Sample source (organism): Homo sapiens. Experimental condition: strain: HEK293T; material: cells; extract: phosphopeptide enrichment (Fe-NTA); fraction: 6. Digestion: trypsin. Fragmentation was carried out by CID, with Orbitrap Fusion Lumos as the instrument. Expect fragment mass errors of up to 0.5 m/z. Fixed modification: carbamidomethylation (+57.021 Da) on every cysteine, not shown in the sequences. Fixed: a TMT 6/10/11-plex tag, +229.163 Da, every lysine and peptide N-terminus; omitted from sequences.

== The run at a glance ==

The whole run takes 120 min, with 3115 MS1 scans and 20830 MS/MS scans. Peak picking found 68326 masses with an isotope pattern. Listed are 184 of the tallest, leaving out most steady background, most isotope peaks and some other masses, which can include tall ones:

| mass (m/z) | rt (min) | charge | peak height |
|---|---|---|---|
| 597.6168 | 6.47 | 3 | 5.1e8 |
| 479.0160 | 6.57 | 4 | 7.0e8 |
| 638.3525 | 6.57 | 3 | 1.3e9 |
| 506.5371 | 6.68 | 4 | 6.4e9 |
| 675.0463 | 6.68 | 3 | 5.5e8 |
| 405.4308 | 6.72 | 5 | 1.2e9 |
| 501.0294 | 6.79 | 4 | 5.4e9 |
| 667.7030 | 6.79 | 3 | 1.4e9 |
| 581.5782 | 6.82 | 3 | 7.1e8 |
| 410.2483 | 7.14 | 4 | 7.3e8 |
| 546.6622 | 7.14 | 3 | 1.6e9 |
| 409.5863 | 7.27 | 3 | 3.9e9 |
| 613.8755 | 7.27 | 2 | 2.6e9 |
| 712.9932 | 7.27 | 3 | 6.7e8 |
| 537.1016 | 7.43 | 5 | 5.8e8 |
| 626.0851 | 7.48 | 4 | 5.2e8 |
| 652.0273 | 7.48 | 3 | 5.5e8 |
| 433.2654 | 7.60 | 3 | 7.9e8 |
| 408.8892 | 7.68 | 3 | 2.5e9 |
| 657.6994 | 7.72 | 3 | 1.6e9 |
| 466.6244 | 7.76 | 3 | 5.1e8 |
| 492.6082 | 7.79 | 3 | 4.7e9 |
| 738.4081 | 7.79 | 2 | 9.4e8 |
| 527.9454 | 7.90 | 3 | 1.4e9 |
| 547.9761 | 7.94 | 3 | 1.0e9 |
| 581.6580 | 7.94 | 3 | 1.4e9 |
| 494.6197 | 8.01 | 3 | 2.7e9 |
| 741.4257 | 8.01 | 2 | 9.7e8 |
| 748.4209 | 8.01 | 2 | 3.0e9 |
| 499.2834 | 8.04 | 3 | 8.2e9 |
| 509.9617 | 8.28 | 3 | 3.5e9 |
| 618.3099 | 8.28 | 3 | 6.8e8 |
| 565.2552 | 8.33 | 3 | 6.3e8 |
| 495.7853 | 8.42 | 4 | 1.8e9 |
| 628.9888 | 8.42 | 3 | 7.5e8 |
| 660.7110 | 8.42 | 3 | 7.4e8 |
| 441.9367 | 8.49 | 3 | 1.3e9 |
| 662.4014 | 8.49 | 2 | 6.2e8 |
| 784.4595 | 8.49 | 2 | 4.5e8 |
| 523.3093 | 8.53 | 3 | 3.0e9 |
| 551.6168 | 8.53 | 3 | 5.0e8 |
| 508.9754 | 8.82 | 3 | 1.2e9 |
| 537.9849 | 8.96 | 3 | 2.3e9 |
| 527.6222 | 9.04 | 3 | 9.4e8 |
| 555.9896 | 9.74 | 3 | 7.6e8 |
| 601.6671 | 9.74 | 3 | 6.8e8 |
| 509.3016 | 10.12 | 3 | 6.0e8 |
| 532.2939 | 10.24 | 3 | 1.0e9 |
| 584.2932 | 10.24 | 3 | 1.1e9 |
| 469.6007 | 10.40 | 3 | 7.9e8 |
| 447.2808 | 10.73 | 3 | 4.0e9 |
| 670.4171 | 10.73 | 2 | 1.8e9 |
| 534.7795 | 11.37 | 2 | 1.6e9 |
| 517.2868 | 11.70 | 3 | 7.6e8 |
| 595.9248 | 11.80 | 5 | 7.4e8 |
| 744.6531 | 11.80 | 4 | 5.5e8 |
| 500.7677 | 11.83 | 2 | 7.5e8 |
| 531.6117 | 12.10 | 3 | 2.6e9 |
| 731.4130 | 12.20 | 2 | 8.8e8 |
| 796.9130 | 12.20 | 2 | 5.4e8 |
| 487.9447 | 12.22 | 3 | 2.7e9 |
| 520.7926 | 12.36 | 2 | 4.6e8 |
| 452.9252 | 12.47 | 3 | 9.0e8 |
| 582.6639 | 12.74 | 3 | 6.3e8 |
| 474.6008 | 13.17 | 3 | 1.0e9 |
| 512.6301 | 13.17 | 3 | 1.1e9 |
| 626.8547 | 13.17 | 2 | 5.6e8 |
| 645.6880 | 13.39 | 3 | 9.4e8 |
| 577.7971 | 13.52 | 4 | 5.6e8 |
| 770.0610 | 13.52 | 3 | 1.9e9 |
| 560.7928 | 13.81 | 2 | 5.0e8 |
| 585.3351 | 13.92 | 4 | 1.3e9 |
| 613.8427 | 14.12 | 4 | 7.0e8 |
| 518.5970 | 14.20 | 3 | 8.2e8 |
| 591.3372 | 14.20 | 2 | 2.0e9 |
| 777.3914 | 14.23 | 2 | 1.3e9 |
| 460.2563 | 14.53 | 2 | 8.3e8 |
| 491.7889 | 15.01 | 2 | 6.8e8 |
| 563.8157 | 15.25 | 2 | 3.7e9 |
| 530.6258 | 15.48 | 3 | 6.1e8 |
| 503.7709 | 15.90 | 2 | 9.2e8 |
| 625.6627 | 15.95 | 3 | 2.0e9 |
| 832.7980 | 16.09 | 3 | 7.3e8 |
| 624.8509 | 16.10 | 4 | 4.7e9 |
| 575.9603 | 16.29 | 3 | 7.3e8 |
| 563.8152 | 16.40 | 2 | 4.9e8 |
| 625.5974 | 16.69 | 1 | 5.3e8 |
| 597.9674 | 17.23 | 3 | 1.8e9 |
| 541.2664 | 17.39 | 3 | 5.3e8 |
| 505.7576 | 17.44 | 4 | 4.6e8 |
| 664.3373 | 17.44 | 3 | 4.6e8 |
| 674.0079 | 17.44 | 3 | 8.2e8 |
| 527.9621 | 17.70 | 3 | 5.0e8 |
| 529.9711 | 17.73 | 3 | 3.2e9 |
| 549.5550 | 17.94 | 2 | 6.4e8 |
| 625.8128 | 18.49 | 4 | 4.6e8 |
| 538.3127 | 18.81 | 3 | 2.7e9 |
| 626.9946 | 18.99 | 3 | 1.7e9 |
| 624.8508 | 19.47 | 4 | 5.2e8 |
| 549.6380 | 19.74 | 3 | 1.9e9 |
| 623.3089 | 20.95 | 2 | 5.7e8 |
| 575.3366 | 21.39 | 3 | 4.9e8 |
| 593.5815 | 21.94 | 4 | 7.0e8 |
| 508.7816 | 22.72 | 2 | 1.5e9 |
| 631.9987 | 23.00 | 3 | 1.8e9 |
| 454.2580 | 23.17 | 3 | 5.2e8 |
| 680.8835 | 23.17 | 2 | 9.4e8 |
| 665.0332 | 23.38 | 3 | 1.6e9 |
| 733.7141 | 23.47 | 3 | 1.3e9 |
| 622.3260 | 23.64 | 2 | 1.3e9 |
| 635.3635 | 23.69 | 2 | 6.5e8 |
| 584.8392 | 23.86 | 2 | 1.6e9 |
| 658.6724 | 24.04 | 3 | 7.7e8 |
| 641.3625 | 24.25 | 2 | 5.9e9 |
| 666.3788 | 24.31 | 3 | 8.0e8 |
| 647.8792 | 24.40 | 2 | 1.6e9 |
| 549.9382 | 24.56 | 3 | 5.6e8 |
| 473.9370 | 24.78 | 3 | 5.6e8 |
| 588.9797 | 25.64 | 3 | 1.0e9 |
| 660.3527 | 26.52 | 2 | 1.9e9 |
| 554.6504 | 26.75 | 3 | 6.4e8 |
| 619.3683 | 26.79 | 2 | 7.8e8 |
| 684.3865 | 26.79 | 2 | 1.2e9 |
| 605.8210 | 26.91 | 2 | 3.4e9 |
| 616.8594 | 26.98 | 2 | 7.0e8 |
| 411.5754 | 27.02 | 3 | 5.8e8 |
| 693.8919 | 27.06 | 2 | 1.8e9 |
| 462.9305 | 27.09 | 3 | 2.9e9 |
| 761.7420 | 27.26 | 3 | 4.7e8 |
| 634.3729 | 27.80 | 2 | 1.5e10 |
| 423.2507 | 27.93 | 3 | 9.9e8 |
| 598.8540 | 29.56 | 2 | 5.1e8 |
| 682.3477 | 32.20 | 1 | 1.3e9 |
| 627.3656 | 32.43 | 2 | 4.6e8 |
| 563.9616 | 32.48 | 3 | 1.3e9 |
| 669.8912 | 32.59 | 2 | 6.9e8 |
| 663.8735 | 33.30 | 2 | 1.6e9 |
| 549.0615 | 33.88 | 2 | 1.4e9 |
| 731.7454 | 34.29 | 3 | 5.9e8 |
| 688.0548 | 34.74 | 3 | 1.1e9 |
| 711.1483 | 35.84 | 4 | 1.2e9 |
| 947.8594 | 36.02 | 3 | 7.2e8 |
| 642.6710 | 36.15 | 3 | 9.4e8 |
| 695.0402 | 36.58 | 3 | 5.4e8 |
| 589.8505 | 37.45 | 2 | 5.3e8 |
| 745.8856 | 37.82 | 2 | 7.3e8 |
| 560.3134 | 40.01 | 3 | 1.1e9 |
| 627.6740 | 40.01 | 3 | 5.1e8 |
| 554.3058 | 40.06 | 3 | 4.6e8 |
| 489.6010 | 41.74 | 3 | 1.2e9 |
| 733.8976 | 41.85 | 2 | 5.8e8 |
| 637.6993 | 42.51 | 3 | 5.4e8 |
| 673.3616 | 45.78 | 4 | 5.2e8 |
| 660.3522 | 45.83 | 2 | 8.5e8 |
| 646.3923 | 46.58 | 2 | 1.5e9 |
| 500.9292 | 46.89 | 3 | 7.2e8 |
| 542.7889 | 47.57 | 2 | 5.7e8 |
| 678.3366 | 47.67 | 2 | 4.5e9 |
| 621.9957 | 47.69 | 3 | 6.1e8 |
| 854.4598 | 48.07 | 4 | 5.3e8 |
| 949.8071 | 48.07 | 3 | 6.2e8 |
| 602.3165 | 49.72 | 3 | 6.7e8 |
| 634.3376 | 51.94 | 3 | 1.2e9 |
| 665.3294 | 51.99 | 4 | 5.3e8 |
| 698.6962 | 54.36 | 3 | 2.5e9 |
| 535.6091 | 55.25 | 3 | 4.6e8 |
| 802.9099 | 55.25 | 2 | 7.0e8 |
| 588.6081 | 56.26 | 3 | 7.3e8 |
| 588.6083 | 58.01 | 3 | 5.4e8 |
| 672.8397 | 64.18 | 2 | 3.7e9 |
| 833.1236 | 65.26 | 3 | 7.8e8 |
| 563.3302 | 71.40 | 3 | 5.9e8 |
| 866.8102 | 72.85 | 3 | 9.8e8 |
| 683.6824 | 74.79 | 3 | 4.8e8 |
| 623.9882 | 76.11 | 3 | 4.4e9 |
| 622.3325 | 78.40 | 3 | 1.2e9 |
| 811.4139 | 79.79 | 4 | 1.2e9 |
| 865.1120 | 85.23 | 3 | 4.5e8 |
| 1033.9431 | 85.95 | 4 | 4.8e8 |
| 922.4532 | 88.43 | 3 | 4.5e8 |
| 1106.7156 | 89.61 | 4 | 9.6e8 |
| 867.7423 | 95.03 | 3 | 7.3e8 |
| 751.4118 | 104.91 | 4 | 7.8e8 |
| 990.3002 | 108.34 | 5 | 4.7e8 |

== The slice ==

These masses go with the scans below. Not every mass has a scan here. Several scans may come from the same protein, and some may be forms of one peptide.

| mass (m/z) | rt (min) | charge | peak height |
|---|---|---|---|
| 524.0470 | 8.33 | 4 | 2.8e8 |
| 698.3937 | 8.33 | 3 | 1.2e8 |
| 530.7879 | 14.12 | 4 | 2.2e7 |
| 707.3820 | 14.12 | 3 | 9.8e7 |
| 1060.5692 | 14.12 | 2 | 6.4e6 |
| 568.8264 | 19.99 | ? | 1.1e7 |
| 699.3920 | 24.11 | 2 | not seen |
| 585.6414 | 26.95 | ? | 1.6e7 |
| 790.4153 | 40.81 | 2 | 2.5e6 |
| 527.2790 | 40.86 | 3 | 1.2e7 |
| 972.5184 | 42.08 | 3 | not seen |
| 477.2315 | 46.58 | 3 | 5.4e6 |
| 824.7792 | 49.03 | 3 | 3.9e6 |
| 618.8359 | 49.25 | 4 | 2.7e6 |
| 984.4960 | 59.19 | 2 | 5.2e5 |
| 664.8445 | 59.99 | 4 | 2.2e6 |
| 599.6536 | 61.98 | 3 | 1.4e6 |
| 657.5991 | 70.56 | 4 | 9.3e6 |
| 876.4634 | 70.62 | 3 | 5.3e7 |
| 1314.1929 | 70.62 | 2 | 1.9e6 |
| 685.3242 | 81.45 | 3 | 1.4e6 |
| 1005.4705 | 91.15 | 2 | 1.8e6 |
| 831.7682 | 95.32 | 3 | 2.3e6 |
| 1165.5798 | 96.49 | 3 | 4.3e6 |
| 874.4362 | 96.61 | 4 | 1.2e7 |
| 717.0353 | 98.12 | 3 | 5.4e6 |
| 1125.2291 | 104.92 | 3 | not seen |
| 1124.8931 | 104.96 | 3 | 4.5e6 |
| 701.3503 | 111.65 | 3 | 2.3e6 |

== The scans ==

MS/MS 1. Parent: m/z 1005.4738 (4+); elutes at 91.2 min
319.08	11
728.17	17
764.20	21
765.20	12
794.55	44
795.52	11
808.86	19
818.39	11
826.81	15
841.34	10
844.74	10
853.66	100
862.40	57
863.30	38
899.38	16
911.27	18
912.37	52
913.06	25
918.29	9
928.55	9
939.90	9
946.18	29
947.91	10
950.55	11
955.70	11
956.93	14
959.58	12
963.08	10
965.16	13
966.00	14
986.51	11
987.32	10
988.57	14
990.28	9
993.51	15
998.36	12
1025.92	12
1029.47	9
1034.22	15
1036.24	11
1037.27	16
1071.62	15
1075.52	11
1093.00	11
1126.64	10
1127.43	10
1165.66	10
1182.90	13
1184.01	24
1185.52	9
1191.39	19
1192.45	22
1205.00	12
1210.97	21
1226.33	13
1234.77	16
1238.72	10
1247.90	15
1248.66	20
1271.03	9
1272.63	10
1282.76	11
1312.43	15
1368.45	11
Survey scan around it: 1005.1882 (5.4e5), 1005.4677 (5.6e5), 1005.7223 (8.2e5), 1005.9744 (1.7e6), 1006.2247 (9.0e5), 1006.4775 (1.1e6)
Best hit: STST(ph)PNVHMVSTTAPMDSNLIQLTGQSFSTDAAGSR, speculative, 25%; or STSTPNVHMVS(ph)TTAPMDSNLIQLTGQSFSTDAAGSR, speculative, 20%; or STS(ph)TPNVHMVSTTAPMDSNLIQLTGQSFSTDAAGSR, speculative, 10%; or STSTPNVHMVST(ph)TAPMDSNLIQLTGQSFSTDAAGSR, speculative, 10%
Assigned peaks (best match):
319.08	y3
764.20	y8
826.81	b13++
862.40	b14++
911.27	y9
998.36	y10
1034.22	y20++ or b17++
1184.01	y23++
1191.39	b20++
1234.77	y24++

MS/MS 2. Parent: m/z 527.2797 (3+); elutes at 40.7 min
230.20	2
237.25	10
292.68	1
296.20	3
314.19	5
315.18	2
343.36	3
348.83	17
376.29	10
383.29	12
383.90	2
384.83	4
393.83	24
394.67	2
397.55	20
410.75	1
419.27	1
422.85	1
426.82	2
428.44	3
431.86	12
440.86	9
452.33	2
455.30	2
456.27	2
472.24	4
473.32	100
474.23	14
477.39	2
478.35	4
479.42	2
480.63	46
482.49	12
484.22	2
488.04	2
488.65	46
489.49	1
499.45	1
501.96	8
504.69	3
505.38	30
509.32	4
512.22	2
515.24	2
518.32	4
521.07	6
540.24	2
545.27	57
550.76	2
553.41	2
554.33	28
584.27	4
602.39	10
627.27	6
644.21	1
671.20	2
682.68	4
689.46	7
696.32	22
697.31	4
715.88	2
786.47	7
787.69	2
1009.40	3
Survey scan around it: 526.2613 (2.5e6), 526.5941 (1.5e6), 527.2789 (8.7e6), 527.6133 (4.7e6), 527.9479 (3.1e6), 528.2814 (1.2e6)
Best hit: IHFS(ph)PSEPK, firm, 99%
Assigned peaks:
237.25	y2++
314.19	b3++
343.36	b1
348.83	b4-H3PO4++
376.29	y1
384.83	y5-H2O++
393.83	y5++
397.55	b5-H3PO4++ or b4++
428.44	y6-H3PO4++
440.86	b6-H3PO4++
473.32	y2
474.23	y2 M+1
501.96	y7-H3PO4++
505.38	b7-H3PO4++
545.27	b7-H2O++
550.76	y7++
602.39	y3
627.27	b3
689.46	y4
696.32	b4-H3PO4
697.31	b4-H3PO4 M+1
786.47	y5

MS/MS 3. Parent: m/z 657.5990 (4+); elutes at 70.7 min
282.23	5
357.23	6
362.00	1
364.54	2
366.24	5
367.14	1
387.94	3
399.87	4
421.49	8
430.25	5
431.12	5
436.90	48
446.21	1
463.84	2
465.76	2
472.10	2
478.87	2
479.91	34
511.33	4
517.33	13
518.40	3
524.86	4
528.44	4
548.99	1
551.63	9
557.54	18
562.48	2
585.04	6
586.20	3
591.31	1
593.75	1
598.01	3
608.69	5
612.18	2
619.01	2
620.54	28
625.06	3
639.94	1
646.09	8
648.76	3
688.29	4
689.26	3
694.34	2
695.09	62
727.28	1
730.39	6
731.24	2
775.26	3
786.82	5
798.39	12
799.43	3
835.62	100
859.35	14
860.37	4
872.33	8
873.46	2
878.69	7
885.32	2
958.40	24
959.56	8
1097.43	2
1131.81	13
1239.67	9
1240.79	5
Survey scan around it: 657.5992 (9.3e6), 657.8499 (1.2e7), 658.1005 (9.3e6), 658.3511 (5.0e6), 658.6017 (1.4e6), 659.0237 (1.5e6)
Best hit: EGTLTQVPLAPPPPGAPPS(ph)PAPAR, firm, 99%
Assigned peaks:
436.90	y8++
479.91	b7++
511.33	y5
517.33	b3
518.40	b3 M+1
620.54	b10++
695.09	y14++
730.39	y15++
775.26	y7
835.62	y17++
859.35	b6
860.37	b6 M+1
872.33	y8
873.46	y8 M+1
878.69	b16++
958.40	b7
959.56	b7 M+1
1239.67	b10
1240.79	b10 M+1

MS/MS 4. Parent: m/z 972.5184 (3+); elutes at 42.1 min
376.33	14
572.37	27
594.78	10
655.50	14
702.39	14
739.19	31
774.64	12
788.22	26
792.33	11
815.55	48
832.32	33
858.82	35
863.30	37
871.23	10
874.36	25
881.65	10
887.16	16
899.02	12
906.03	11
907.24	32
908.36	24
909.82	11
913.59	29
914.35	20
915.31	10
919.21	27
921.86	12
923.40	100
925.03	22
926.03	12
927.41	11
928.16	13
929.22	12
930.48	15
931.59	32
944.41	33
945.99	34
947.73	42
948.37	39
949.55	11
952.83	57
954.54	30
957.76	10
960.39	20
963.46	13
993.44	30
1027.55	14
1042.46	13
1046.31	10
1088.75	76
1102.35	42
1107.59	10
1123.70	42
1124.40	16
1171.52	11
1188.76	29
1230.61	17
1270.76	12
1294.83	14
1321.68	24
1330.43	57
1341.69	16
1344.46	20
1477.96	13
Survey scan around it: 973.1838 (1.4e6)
Best hit: NTETSKS(ph)PEKDVPMVEK, fair, 70%; or NTETS(ph)KSPEKDVPMVEK, speculative, 10%; or NTET(ph)SKSPEKDVPMVEK, speculative, 10%; or NT(ph)ETSKSPEKDVPMVEK, speculative, 5%
Assigned peaks (best match):
376.33	y1
594.78	b7-H3PO4++
702.39	y8++
815.55	y10++
832.32	y5
899.02	y11++
913.59	y6-H2O
931.59	y6
944.41	b11-H3PO4++
993.44	b11++ or b12-H3PO4++
1042.46	b12++ or b13-H3PO4++
1107.59	b14-H3PO4++
1171.52	y14++
1188.76	b7-H3PO4
1270.76	b16++

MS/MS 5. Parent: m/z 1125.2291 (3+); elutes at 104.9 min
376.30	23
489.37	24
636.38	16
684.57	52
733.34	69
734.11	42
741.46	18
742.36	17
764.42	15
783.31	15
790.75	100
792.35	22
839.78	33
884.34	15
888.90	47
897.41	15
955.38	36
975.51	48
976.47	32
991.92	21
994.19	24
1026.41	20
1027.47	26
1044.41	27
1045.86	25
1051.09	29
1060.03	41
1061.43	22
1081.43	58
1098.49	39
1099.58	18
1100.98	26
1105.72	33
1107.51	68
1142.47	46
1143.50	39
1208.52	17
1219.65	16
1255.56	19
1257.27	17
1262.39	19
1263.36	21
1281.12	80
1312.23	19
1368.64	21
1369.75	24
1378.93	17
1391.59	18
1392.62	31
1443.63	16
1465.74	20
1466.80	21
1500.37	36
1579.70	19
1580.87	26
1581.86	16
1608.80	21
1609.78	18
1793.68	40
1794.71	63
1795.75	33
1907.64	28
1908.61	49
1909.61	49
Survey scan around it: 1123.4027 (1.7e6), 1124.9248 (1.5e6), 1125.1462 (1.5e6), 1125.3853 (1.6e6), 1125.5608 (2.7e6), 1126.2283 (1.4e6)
Best hit: DNYGLNQDLESESVN(deam)PILS(ph)PNQFLK, speculative, 35%; or DNYGLN(deam)QDLESESVNPILS(ph)PNQFLK, speculative, 25%; or DNYGLNQDLESESVNPILS(ph)PNQFLK as its M+1 isotope, speculative, 15%; or DNYGLNQ(deam)DLESESVNPILS(ph)PNQFLK, speculative, 5%
Assigned peaks (best match):
376.30	y1
489.37	y2
636.38	y3
684.57	y10-H3PO4++ or y9++
733.34	y10++
764.42	y4
790.75	y11++
792.35	b5
884.34	y13++
897.41	b14++
955.38	b15++
975.51	y6
976.47	y6 M+1
991.92	y15++
1044.41	y7-H3PO4
1051.09	b17-H2O++
1060.03	b17++
1107.51	b18-H2O++
1142.47	y7
1143.50	y7 M+1
1255.56	y8
1262.39	b9
1368.64	y9
1369.75	b22++
1391.59	b10
1443.63	b23++
1465.74	y10
1580.87	y11
1581.86	y11 M+1
1793.68	b14
1908.61	b15
1909.61	b15 M+1

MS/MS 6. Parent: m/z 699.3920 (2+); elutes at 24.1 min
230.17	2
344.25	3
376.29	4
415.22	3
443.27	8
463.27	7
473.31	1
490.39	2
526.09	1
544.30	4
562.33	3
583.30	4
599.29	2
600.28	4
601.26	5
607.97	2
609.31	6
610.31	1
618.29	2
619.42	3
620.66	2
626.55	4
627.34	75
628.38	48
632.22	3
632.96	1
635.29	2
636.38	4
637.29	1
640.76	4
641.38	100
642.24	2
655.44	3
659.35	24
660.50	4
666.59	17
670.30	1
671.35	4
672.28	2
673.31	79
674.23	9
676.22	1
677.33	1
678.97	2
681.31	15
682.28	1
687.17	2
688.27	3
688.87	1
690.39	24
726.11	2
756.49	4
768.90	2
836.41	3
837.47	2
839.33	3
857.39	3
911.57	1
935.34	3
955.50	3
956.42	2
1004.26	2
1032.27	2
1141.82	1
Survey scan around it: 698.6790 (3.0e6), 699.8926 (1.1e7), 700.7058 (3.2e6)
Best hit: NVTT(ph)PISK, firm, 99%
Assigned peaks:
344.25	b1
376.29	y1
415.22	a2
443.27	b2
463.27	y2
544.30	b3
627.34	b4-H3PO4
655.44	y4-H2O
673.31	y4
674.23	y4 M+1
690.39	parent-H2O++
756.49	y5-H3PO4
836.41	y5-H2O
837.47	b6-H3PO4
857.39	y6-H3PO4
935.34	b6
955.50	y6
956.42	y6 M+1

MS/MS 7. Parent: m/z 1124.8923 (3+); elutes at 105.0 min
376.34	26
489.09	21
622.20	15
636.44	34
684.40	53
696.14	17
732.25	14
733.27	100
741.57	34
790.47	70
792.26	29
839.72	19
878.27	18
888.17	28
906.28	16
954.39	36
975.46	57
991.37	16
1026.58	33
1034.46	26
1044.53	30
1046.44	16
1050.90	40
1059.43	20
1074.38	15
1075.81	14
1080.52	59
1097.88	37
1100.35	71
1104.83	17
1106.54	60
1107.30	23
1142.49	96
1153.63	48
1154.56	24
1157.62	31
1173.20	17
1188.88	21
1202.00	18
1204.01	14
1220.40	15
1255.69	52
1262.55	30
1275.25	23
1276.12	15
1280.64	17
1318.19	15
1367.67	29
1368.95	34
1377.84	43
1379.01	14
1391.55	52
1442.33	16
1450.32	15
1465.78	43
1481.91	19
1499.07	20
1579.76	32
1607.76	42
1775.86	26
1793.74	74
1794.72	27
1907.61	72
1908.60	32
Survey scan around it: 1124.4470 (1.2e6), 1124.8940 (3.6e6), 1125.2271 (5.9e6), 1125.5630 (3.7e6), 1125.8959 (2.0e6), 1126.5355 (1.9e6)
Best hit: DNYGLNQDLESESVNPILS(ph)PNQFLK, firm, 99%
Assigned peaks:
376.34	y1
489.09	y2
622.20	b3
636.44	y3
733.27	y10++
741.57	y11-H3PO4++
790.47	y11++
792.26	b5
839.72	y12++
878.27	y5
906.28	b6
954.39	b15++
975.46	y6
991.37	y15++
1034.46	b7
1044.53	y7-H3PO4
1059.43	b17++
1142.49	y7
1157.62	y8-H3PO4
1255.69	y8
1262.55	b9
1368.95	b22++ or y9
1391.55	b10
1450.32	b24-H3PO4++
1465.78	y10
1481.91	y11-H3PO4
1499.07	b24++
1579.76	y11
1607.76	b12
1793.74	b14
1794.72	b14 M+1
1907.61	b15
1908.60	b15 M+1

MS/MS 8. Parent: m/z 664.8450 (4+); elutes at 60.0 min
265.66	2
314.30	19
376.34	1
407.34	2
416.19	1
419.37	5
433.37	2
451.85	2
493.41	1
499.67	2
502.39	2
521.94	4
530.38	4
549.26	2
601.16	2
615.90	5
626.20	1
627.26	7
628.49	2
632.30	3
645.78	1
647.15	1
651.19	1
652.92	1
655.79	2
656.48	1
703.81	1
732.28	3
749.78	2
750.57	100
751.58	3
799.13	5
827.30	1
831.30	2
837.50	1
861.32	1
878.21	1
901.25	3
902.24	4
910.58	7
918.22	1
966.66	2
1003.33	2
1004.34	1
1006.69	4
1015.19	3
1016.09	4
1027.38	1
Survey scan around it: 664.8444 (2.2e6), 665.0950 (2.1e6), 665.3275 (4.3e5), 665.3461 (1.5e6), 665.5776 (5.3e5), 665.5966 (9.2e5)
Best hit: unassigned

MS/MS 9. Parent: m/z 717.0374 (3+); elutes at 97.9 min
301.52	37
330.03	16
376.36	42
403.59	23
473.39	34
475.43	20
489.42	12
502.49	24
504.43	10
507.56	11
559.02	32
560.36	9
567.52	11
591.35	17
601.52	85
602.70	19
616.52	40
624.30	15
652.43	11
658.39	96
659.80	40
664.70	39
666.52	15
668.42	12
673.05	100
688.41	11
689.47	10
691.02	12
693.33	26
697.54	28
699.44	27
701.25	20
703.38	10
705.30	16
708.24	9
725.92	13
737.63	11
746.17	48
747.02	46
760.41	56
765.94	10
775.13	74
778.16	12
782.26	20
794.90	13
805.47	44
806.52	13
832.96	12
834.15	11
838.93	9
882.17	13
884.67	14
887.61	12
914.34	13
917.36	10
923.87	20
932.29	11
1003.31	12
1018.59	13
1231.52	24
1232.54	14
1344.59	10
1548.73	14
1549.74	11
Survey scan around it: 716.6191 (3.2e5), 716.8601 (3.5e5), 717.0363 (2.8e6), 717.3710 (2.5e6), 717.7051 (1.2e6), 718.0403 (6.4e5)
Best hit: YSDGS(ph)IALDIFGPQK, tentative, 55%; or YS(ph)DGSIALDIFGPQK, tentative, 40%
Assigned peaks (best match):
376.36	y1
502.49	b7++
504.43	y2
559.02	b8++
567.52	b9-H3PO4++
601.52	y3
602.70	y3 M+1
616.52	b9++
624.30	a4 or b10-H3PO4++
652.43	b4
658.39	y4
673.05	b10++
697.54	b11-H3PO4++
725.92	b12-H3PO4++
746.17	b11++
765.94	b12-H2O++
775.13	b12++
778.16	y12++
805.47	y5
806.52	y5 M+1
838.93	b14-H3PO4++
887.61	b14++
914.34	b6-H2O
932.29	b6
1003.31	b7
1018.59	b8-H3PO4
1231.52	b9
1232.54	b9 M+1
1344.59	b10
1548.73	b12
1549.74	b12 M+1

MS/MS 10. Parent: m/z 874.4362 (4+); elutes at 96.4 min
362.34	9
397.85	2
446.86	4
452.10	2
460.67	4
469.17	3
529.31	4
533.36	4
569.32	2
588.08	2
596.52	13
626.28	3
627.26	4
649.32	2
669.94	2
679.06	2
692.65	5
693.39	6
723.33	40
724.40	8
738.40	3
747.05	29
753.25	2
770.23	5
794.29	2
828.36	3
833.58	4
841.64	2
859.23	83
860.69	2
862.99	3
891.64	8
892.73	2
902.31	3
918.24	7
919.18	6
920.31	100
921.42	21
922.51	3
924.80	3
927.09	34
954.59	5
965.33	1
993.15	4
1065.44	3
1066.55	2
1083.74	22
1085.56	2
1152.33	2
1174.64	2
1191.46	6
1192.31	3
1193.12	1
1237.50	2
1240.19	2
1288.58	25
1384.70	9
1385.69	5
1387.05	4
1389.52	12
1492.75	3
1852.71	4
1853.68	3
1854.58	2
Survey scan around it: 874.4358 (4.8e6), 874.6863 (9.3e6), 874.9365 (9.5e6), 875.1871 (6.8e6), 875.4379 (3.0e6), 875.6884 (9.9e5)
Best hit: SET(ph)PPVPPPPPYLASYPGFPENGAPGPPISR, tentative, 50%; or S(ph)ETPPVPPPPPYLASYPGFPENGAPGPPISR, speculative, 35%
Assigned peaks (best match):
362.34	y7++ or b5-H3PO4++
397.85	y8++
529.31	b3-H3PO4
569.32	y5
596.52	y12++
627.26	b3
723.33	y7
747.05	y15++
828.36	y16++
862.99	y17-H2O++
902.31	b6-H2O
920.31	b6 or b15++
993.15	b16-H2O++
1174.64	y12-NH3
1191.46	y12
1192.31	y12 M+1
1288.58	y25++
1492.75	y15

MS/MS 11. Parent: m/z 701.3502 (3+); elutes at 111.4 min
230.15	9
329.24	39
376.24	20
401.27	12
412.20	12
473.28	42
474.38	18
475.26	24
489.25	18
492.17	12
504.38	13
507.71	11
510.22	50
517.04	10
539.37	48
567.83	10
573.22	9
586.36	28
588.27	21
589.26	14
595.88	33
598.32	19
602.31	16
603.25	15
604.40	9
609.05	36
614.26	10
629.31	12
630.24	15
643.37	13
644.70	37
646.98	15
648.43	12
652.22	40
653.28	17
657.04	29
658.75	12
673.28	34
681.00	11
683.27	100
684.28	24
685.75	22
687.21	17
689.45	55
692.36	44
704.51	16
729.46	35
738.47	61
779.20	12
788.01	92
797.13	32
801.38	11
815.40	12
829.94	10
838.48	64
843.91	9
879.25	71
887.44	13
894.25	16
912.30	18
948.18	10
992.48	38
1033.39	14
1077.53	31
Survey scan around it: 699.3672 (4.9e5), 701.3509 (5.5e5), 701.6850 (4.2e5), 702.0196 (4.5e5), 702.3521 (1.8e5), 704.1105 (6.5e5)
Best hit: VLFDPFELDTSVT(ph)PGR, fair, 75%; or VLFDPFELDTS(ph)VTPGR, speculative, 15%
Assigned peaks (best match):
329.24	y3 or b1
412.20	y4-H3PO4
492.17	y4-H2O
510.22	y4
595.88	b8++
598.32	y6-H3PO4
602.31	y11-H3PO4++
609.05	y5
738.47	b11-H2O++
788.01	b12-H2O++
797.13	b12++ or y7
801.38	b5
838.48	b13-H3PO4++ or y15-H3PO4++
887.44	y15++ or b13++
912.30	y8
1077.53	b7

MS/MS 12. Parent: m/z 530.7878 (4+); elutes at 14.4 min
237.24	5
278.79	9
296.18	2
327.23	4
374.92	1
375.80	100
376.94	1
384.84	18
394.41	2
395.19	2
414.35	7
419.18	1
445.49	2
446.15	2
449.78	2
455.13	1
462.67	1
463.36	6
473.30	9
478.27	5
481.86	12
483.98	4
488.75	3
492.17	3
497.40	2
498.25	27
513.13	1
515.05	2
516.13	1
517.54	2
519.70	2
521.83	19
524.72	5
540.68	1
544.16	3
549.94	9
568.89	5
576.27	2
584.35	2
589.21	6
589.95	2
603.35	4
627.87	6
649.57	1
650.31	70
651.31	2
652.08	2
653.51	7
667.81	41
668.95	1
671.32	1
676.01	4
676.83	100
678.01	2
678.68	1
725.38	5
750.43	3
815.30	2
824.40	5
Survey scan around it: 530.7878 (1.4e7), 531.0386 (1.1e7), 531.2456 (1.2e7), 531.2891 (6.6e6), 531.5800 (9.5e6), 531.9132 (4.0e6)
Best hit: KGNS(ph)PNSEPPTPK, firm, 99%
Assigned peaks:
237.24	y2++
384.84	y5++
414.35	b4-H3PO4++
473.30	y2
549.94	y8++
568.89	b6++
627.87	b8-H3PO4++
653.51	y4-H2O
667.81	b8-H2O++
676.83	b8++
750.43	y5-H2O

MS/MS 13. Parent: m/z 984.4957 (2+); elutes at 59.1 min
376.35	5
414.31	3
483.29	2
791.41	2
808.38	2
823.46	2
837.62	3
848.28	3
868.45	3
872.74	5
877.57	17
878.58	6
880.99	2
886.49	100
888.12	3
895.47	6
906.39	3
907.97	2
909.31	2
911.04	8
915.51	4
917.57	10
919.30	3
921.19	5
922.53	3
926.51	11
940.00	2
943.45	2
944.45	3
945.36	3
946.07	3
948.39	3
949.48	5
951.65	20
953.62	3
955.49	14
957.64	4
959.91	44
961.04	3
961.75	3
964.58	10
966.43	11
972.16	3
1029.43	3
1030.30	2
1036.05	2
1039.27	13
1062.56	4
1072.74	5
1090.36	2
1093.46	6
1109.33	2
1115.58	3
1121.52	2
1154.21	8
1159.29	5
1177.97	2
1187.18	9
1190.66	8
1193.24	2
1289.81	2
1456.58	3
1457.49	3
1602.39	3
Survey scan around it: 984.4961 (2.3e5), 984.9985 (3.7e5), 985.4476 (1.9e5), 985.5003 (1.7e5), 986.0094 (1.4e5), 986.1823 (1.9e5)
Best hit: AIS(ph)T(ph)GSLASSTLNK, tentative, 50%; or AIS(ph)TGS(ph)LASSTLNK, tentative, 40%
Assigned peaks (best match):
376.35	y1
414.31	b2
483.29	b3-H3PO4
808.38	b6-H3PO4
906.39	b6
949.48	y7
1090.36	b8
1289.81	y11-H3PO4
1456.58	y12-H3PO4

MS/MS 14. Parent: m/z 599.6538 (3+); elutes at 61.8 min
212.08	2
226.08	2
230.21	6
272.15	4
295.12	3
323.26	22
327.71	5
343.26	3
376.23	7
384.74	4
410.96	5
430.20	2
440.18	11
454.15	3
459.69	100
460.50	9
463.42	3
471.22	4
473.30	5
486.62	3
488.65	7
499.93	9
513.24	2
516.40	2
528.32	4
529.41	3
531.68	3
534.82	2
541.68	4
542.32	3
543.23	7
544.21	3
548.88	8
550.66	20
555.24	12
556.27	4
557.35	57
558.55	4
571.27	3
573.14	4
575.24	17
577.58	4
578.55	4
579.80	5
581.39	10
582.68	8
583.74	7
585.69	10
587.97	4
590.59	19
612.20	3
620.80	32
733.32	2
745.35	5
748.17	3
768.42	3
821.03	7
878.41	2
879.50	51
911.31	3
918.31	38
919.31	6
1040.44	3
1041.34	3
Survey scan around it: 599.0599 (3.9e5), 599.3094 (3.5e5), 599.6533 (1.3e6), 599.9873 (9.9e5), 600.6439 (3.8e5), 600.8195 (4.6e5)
Best hit: TLIPPQPPDVAS(ph)PR, tentative, 50%
Assigned peaks:
272.15	y2
440.18	b6++
459.69	y8++
557.35	b3
558.55	b3 M+1
585.69	b9-H2O++
620.80	y11++
879.50	b6
918.31	y8
919.31	y8 M+1

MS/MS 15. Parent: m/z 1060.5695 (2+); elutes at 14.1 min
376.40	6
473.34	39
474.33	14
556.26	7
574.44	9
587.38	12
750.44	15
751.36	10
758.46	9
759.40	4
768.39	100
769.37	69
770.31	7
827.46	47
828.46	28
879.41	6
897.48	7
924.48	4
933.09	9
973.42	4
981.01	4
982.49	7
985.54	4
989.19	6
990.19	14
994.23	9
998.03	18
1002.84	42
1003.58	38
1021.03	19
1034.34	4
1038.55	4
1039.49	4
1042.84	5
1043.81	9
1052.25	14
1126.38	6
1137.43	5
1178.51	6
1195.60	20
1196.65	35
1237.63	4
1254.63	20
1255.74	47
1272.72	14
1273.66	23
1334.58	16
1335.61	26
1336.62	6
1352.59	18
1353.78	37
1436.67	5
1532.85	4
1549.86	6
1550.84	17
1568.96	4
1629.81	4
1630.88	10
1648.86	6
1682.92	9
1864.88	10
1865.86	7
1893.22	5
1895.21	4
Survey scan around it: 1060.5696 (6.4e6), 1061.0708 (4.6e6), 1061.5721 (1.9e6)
Best hit: KGNS(ph)PNSEPPTPK, fair, 80%; or KGNSPNS(ph)EPPTPK, speculative, 15%
Assigned peaks (best match):
376.40	y1
473.34	y2
474.33	y2 M+1
556.26	y3-H2O
574.44	y3
587.38	b1
750.44	y5-H2O
758.46	b3
759.40	b3 M+1
768.39	y5
827.46	b4-H3PO4
828.46	b4-H3PO4 M+1
879.41	y6-H2O
924.48	b5-H3PO4
1038.55	b6-H3PO4
1178.51	y9-NH3
1195.60	y9
1254.63	b8-H3PO4
1334.58	b8-H2O
1335.61	b8-NH3
1336.62	b8-NH3 M+1
1352.59	b8
1549.86	b11-H3PO4
1629.81	b11-H2O
1630.88	b11-NH3

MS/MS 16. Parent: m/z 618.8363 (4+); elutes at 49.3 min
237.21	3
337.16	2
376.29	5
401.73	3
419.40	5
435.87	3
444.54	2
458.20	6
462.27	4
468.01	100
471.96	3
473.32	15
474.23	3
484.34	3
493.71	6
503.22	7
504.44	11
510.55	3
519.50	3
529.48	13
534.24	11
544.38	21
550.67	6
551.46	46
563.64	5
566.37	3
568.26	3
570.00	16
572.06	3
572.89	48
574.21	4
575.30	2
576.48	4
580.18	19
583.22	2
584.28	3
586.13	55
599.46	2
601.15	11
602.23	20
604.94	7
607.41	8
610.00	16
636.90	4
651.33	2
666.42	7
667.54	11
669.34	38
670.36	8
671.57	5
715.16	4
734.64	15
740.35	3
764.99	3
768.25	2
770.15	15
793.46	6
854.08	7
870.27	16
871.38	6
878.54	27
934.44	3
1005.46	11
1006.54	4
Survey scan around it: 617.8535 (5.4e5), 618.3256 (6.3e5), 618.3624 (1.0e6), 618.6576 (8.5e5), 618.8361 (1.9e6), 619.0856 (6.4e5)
Best hit: AEPAAPPAAPS(ph)TPAPPPAVPK, tentative, 50%; or AEPAAPPAAPST(ph)PAPPPAVPK, tentative, 50%
Assigned peaks (best match):
376.29	y1
468.01	y7++ or b8++
473.32	y2
474.23	y2 M+1
580.18	b4-H2O
586.13	b11-H3PO4++
602.23	y10++
651.33	b5-H2O
669.34	b5
670.36	b5 M+1
734.64	y12++ or b13++
740.35	y5
770.15	y13++ or b14++
1005.46	b9 or y8

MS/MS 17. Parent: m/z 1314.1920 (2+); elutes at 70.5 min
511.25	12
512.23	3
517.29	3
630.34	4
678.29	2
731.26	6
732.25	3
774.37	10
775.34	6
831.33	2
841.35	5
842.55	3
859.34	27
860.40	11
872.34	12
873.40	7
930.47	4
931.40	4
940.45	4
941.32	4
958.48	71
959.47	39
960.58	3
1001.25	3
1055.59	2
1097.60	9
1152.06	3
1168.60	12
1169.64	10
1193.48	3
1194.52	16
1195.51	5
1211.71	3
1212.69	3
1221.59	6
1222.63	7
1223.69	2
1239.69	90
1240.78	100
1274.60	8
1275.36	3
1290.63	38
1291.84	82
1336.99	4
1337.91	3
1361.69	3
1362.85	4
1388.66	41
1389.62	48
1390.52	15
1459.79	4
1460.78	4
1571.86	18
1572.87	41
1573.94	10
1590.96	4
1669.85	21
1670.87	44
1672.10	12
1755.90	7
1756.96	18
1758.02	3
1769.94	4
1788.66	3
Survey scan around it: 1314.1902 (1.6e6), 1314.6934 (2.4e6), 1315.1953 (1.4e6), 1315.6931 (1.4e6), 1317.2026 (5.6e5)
Same neutral mass as scan 3, in a different charge state and at about the same time. Recurring here: that scan's b3, b6, b7, b10, y5, y7 and y8.
Best hit: EGTLTQVPLAPPPPGAPPS(ph)PAPAR, firm, 99%
Assigned peaks:
511.25	y5
512.23	y5 M+1
517.29	b3
630.34	b4
678.29	y6
731.26	b5
732.25	b5 M+1
774.37	y8-H3PO4
775.34	y7
841.35	b6-H2O
859.34	b6
860.40	b6 M+1
872.34	y8
873.40	y8 M+1
930.47	a7
940.45	b7-H2O
958.48	b7
959.47	b7 M+1
1055.59	b8
1097.60	y11 or y22-H2O++
1168.60	b9
1169.64	b9 M+1
1193.48	y13-H3PO4
1194.52	y12
1195.51	y12 M+1
1211.71	a10
1221.59	b10-H2O
1222.63	b10-NH3
1223.69	b10-NH3 M+1
1239.69	b10
1274.60	y13-NH3
1290.63	y14-H3PO4
1291.84	y13
1361.69	y15-H3PO4
1388.66	y14
1459.79	y15
1460.78	y15 M+1
1571.86	y17-H3PO4
1572.87	y16
1573.94	y16 M+1
1669.85	y17
1670.87	y18-H3PO4
1755.90	b16

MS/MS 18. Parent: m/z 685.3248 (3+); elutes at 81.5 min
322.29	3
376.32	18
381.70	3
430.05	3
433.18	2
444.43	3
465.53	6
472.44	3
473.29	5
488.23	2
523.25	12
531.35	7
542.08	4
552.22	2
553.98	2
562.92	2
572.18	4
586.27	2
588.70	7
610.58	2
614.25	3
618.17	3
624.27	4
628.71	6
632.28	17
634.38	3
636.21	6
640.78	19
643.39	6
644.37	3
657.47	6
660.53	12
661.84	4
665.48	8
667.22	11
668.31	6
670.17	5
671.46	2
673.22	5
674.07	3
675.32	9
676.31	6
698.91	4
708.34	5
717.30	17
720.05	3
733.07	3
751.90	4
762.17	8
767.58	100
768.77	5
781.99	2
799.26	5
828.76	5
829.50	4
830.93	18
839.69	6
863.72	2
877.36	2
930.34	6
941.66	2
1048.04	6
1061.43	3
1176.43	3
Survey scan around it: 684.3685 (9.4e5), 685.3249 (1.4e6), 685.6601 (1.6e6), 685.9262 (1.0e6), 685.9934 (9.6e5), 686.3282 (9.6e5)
Best hit: LTPEEMMDSS(ph)TFK, fair, 65%; or LTPEEMMDS(ph)STFK, speculative, 15%; or LTPEEMMDSST(ph)FK, speculative, 10%
Assigned peaks (best match):
376.32	y1
523.25	y2
562.92	y7++
624.27	y3
632.28	b9++
667.22	b10-H3PO4++
708.34	y10-H3PO4++
717.30	b11-H3PO4++
799.26	b5
830.93	b12-H2O++
930.34	b6
1061.43	b7
1176.43	b8

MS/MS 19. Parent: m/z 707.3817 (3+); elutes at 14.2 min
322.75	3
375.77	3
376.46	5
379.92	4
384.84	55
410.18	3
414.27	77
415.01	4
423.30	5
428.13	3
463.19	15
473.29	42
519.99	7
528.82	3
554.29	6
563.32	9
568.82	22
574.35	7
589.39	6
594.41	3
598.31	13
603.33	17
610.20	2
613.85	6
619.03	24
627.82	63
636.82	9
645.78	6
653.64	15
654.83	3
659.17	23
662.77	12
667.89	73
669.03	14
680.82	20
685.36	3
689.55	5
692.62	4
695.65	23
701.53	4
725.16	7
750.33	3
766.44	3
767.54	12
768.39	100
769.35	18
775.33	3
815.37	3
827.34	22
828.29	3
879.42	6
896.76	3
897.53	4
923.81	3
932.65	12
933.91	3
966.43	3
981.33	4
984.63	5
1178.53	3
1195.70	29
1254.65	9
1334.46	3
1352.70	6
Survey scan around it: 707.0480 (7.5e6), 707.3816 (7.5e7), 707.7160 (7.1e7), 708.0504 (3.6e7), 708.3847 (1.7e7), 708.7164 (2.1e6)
The same neutral mass as scan 12, at another charge and at about the same time. The peaks in common include that scan's b6++, y2 and y5++.
Best hit: KGNS(ph)PNSEPPTPK, firm, 99%
Assigned peaks:
322.75	b2++
379.92	b3++
384.84	y5++
414.27	b4-H3PO4++
463.19	b4++ or b5-H3PO4++
473.29	y2
519.99	b6-H3PO4++
563.32	b7-H3PO4++
568.82	b6++
574.35	y3
598.31	y9++
603.33	b7-H2O++
627.82	b8-H3PO4++
667.89	b8-H2O++
701.53	parent-H2O+++
767.54	y12++
768.39	y5
769.35	y5 M+1
775.33	b11-H3PO4++
827.34	b4-H3PO4
828.29	b4-H3PO4 M+1
897.53	y6
984.63	y7
1195.70	y9
1254.65	b8-H3PO4
1352.70	b8

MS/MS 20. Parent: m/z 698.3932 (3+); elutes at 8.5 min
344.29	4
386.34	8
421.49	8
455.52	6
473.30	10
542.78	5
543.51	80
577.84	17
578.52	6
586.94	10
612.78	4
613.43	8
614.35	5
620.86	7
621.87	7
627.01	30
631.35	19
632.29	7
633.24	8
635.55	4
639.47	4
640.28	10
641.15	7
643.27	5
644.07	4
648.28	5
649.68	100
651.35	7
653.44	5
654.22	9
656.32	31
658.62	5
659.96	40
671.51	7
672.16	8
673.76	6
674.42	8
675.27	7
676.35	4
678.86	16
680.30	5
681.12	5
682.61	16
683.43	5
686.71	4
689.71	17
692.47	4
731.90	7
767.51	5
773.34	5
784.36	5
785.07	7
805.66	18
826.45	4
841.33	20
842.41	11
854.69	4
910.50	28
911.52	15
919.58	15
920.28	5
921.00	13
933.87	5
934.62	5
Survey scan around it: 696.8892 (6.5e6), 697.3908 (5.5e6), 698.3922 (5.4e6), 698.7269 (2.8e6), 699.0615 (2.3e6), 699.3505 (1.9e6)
Best hit: RPATADS(ph)PKPSAK, good, 95%
Assigned peaks:
386.34	b1
543.51	y6++
577.84	y7-H3PO4++
627.01	y7++
631.35	y4
632.29	y4 M+1
805.66	y12-H3PO4++ or y11++
841.33	b6
842.41	b6 M+1
910.50	b7-H3PO4
911.52	b7-H3PO4 M+1

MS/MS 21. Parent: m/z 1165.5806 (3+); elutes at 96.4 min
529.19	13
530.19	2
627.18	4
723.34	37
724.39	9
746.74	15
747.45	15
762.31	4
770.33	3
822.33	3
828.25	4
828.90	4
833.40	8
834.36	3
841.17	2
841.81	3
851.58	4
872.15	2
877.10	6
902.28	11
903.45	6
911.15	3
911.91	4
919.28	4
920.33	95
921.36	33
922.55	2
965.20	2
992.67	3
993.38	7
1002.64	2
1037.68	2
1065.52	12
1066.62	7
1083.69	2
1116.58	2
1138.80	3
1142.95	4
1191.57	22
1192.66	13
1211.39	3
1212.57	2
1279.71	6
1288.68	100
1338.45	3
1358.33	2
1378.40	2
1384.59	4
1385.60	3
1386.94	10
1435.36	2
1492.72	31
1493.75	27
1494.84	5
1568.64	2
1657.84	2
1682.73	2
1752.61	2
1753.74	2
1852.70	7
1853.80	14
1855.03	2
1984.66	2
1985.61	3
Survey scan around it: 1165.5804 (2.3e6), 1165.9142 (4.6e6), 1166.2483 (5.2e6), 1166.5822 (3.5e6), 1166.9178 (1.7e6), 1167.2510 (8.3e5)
Best hit: SET(ph)PPVPPPPPYLASYPGFPENGAPGPPISR, tentative, 55%; or S(ph)ETPPVPPPPPYLASYPGFPENGAPGPPISR, speculative, 30%
Assigned peaks (best match):
529.19	b3-H3PO4
530.19	b3-H3PO4 M+1
627.18	b3
723.34	y7
724.39	y7 M+1
746.74	y15++
822.33	b6-H3PO4
828.90	y16++
833.40	y9-H2O
834.36	y9-H2O M+1
851.58	y9
902.28	b6-H2O
903.45	b6-H2O M+1
920.33	b6 or b15++
1191.57	y12
1192.66	y12 M+1
1386.94	b24++
1492.72	y15
1493.75	y15 M+1
1568.64	b12

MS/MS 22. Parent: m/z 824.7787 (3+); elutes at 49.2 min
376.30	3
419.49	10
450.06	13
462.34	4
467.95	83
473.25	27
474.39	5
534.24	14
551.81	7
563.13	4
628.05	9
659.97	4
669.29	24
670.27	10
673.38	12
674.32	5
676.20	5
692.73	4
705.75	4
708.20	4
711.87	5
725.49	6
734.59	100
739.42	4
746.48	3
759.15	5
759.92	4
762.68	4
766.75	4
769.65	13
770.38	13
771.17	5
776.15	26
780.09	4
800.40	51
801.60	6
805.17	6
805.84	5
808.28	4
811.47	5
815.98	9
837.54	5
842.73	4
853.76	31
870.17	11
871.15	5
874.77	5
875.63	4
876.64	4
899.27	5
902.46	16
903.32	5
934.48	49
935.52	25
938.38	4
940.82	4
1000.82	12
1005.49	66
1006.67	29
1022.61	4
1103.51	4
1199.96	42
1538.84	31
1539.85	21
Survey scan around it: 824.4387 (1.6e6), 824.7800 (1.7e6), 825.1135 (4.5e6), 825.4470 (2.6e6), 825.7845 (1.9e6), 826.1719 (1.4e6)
Best hit: AEPAAPPAAPST(ph)PAPPPAVPK, fair, 75%; or AEPAAPPAAPS(ph)TPAPPPAVPK, speculative, 25%
Assigned peaks (best match):
376.30	y1
419.49	y6++
467.95	y7++ or b8++
473.25	y2
474.39	y2 M+1
669.29	b5
670.27	b5 M+1
734.59	y12++ or b13++
805.84	y14++
837.54	y6
853.76	y15++
902.46	y16++ or b18-H3PO4++
934.48	y7 or b8
1000.82	b19++
1005.49	b9 or y8
1538.84	y13
1539.85	y13 M+1

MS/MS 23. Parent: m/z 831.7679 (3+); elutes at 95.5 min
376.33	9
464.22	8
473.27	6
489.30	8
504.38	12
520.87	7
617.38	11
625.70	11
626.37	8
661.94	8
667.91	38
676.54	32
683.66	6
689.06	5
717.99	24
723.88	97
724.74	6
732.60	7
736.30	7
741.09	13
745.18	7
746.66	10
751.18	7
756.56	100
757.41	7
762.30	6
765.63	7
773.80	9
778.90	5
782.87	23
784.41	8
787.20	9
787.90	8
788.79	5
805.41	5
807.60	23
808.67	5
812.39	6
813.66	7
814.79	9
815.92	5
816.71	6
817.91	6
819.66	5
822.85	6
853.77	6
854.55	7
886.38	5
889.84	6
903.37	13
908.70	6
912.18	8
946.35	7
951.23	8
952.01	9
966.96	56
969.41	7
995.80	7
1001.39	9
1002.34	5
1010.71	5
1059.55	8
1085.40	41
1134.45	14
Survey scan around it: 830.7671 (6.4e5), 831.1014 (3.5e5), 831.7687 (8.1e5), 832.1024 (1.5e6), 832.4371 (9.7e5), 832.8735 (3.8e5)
Best hit: no peptide assigned

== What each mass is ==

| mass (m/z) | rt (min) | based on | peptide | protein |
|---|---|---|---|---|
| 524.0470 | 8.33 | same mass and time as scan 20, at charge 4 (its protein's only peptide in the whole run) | RPATADS(ph)PKPSAK | MLLT1 (rests on one peptide) |
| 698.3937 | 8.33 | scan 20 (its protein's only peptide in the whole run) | RPATADS(ph)PKPSAK | MLLT1 (rests on one peptide) |
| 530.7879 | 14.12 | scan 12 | KGNS(ph)PNSEPPTPK | PRRC2A |
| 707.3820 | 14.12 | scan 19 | KGNS(ph)PNSEPPTPK | PRRC2A |
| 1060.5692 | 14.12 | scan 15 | KGNS(ph)PNSEPPTPK (site uncertain) | PRRC2A |
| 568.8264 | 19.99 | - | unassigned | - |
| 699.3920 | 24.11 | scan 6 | NVTT(ph)PISK | ASPM |
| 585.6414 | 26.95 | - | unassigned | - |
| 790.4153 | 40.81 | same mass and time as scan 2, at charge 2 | IHFS(ph)PSEPK | ASPM |
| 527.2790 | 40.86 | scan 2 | IHFS(ph)PSEPK | ASPM |
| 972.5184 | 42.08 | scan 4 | NTETSKS(ph)PEKDVPMVEK (site uncertain) | AP3D1 (or a close relative) |
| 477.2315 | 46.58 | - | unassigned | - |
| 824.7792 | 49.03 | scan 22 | AEPAAPPAAPST(ph)PAPPPAVPK (site uncertain) | PRRC2A |
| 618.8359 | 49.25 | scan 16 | AEPAAPPAAPS(ph)TPAPPPAVPK (site uncertain) | PRRC2A |
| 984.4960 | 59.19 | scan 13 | AIS(ph)T(ph)GSLASSTLNK (site uncertain) | PTPN13 |
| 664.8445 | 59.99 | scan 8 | unassigned | - |
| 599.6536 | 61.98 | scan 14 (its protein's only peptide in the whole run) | TLIPPQPPDVAS(ph)PR (only a guess) | SAP130, if the peptide is right (rests on one peptide) |
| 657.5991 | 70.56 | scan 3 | EGTLTQVPLAPPPPGAPPS(ph)PAPAR | PRRC2A |
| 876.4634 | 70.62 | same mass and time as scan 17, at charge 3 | EGTLTQVPLAPPPPGAPPS(ph)PAPAR | PRRC2A |
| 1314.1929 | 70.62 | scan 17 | EGTLTQVPLAPPPPGAPPS(ph)PAPAR | PRRC2A |
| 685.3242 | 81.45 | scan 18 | LTPEEMMDSS(ph)TFK (site uncertain) | NIPBL |
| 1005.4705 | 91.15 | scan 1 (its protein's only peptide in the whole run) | STST(ph)PNVHMVSTTAPMDSNLIQLTGQSFSTDAAGSR (only a guess) | ARAF, if the peptide is right (rests on one peptide) |
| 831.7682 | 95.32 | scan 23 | unassigned | - |
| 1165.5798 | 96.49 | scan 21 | SET(ph)PPVPPPPPYLASYPGFPENGAPGPPISR (site uncertain) | PRRC2A |
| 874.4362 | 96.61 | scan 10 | SET(ph)PPVPPPPPYLASYPGFPENGAPGPPISR (site uncertain) | PRRC2A |
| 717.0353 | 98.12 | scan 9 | YSDGS(ph)IALDIFGPQK (site uncertain) | PTPN13 |
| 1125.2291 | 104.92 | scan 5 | DNYGLNQDLESESVN(deam)PILS(ph)PNQFLK (uncertain) | ASPM |
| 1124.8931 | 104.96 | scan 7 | DNYGLNQDLESESVNPILS(ph)PNQFLK | ASPM |
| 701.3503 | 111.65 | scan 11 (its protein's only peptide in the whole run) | VLFDPFELDTSVT(ph)PGR (site uncertain) | PWP2 (rests on one peptide) |

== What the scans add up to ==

- Scans 2, 5, 6 and 7: 3 peptides of Abnormal spindle-like microcephaly-associated protein (ASPM, Q8IZT6). These scans cover residues 374-398, 602-610 and 619-626 of its 3477 residues.
- Scans 3, 10, 12, 15, 16, 17, 19, 21 and 22: 4 peptides of Protein PRRC2A (PRRC2A, P48634). These scans cover residues 377-389, 506-526, 823-853 and 1129-1152 of its 2157 residues.
- Scans 9 and 13: 2 peptides of Tyrosine-protein phosphatase non-receptor type 13 (PTPN13, Q12923). These scans cover residues 344-358 and 906-919 of its 2485 residues.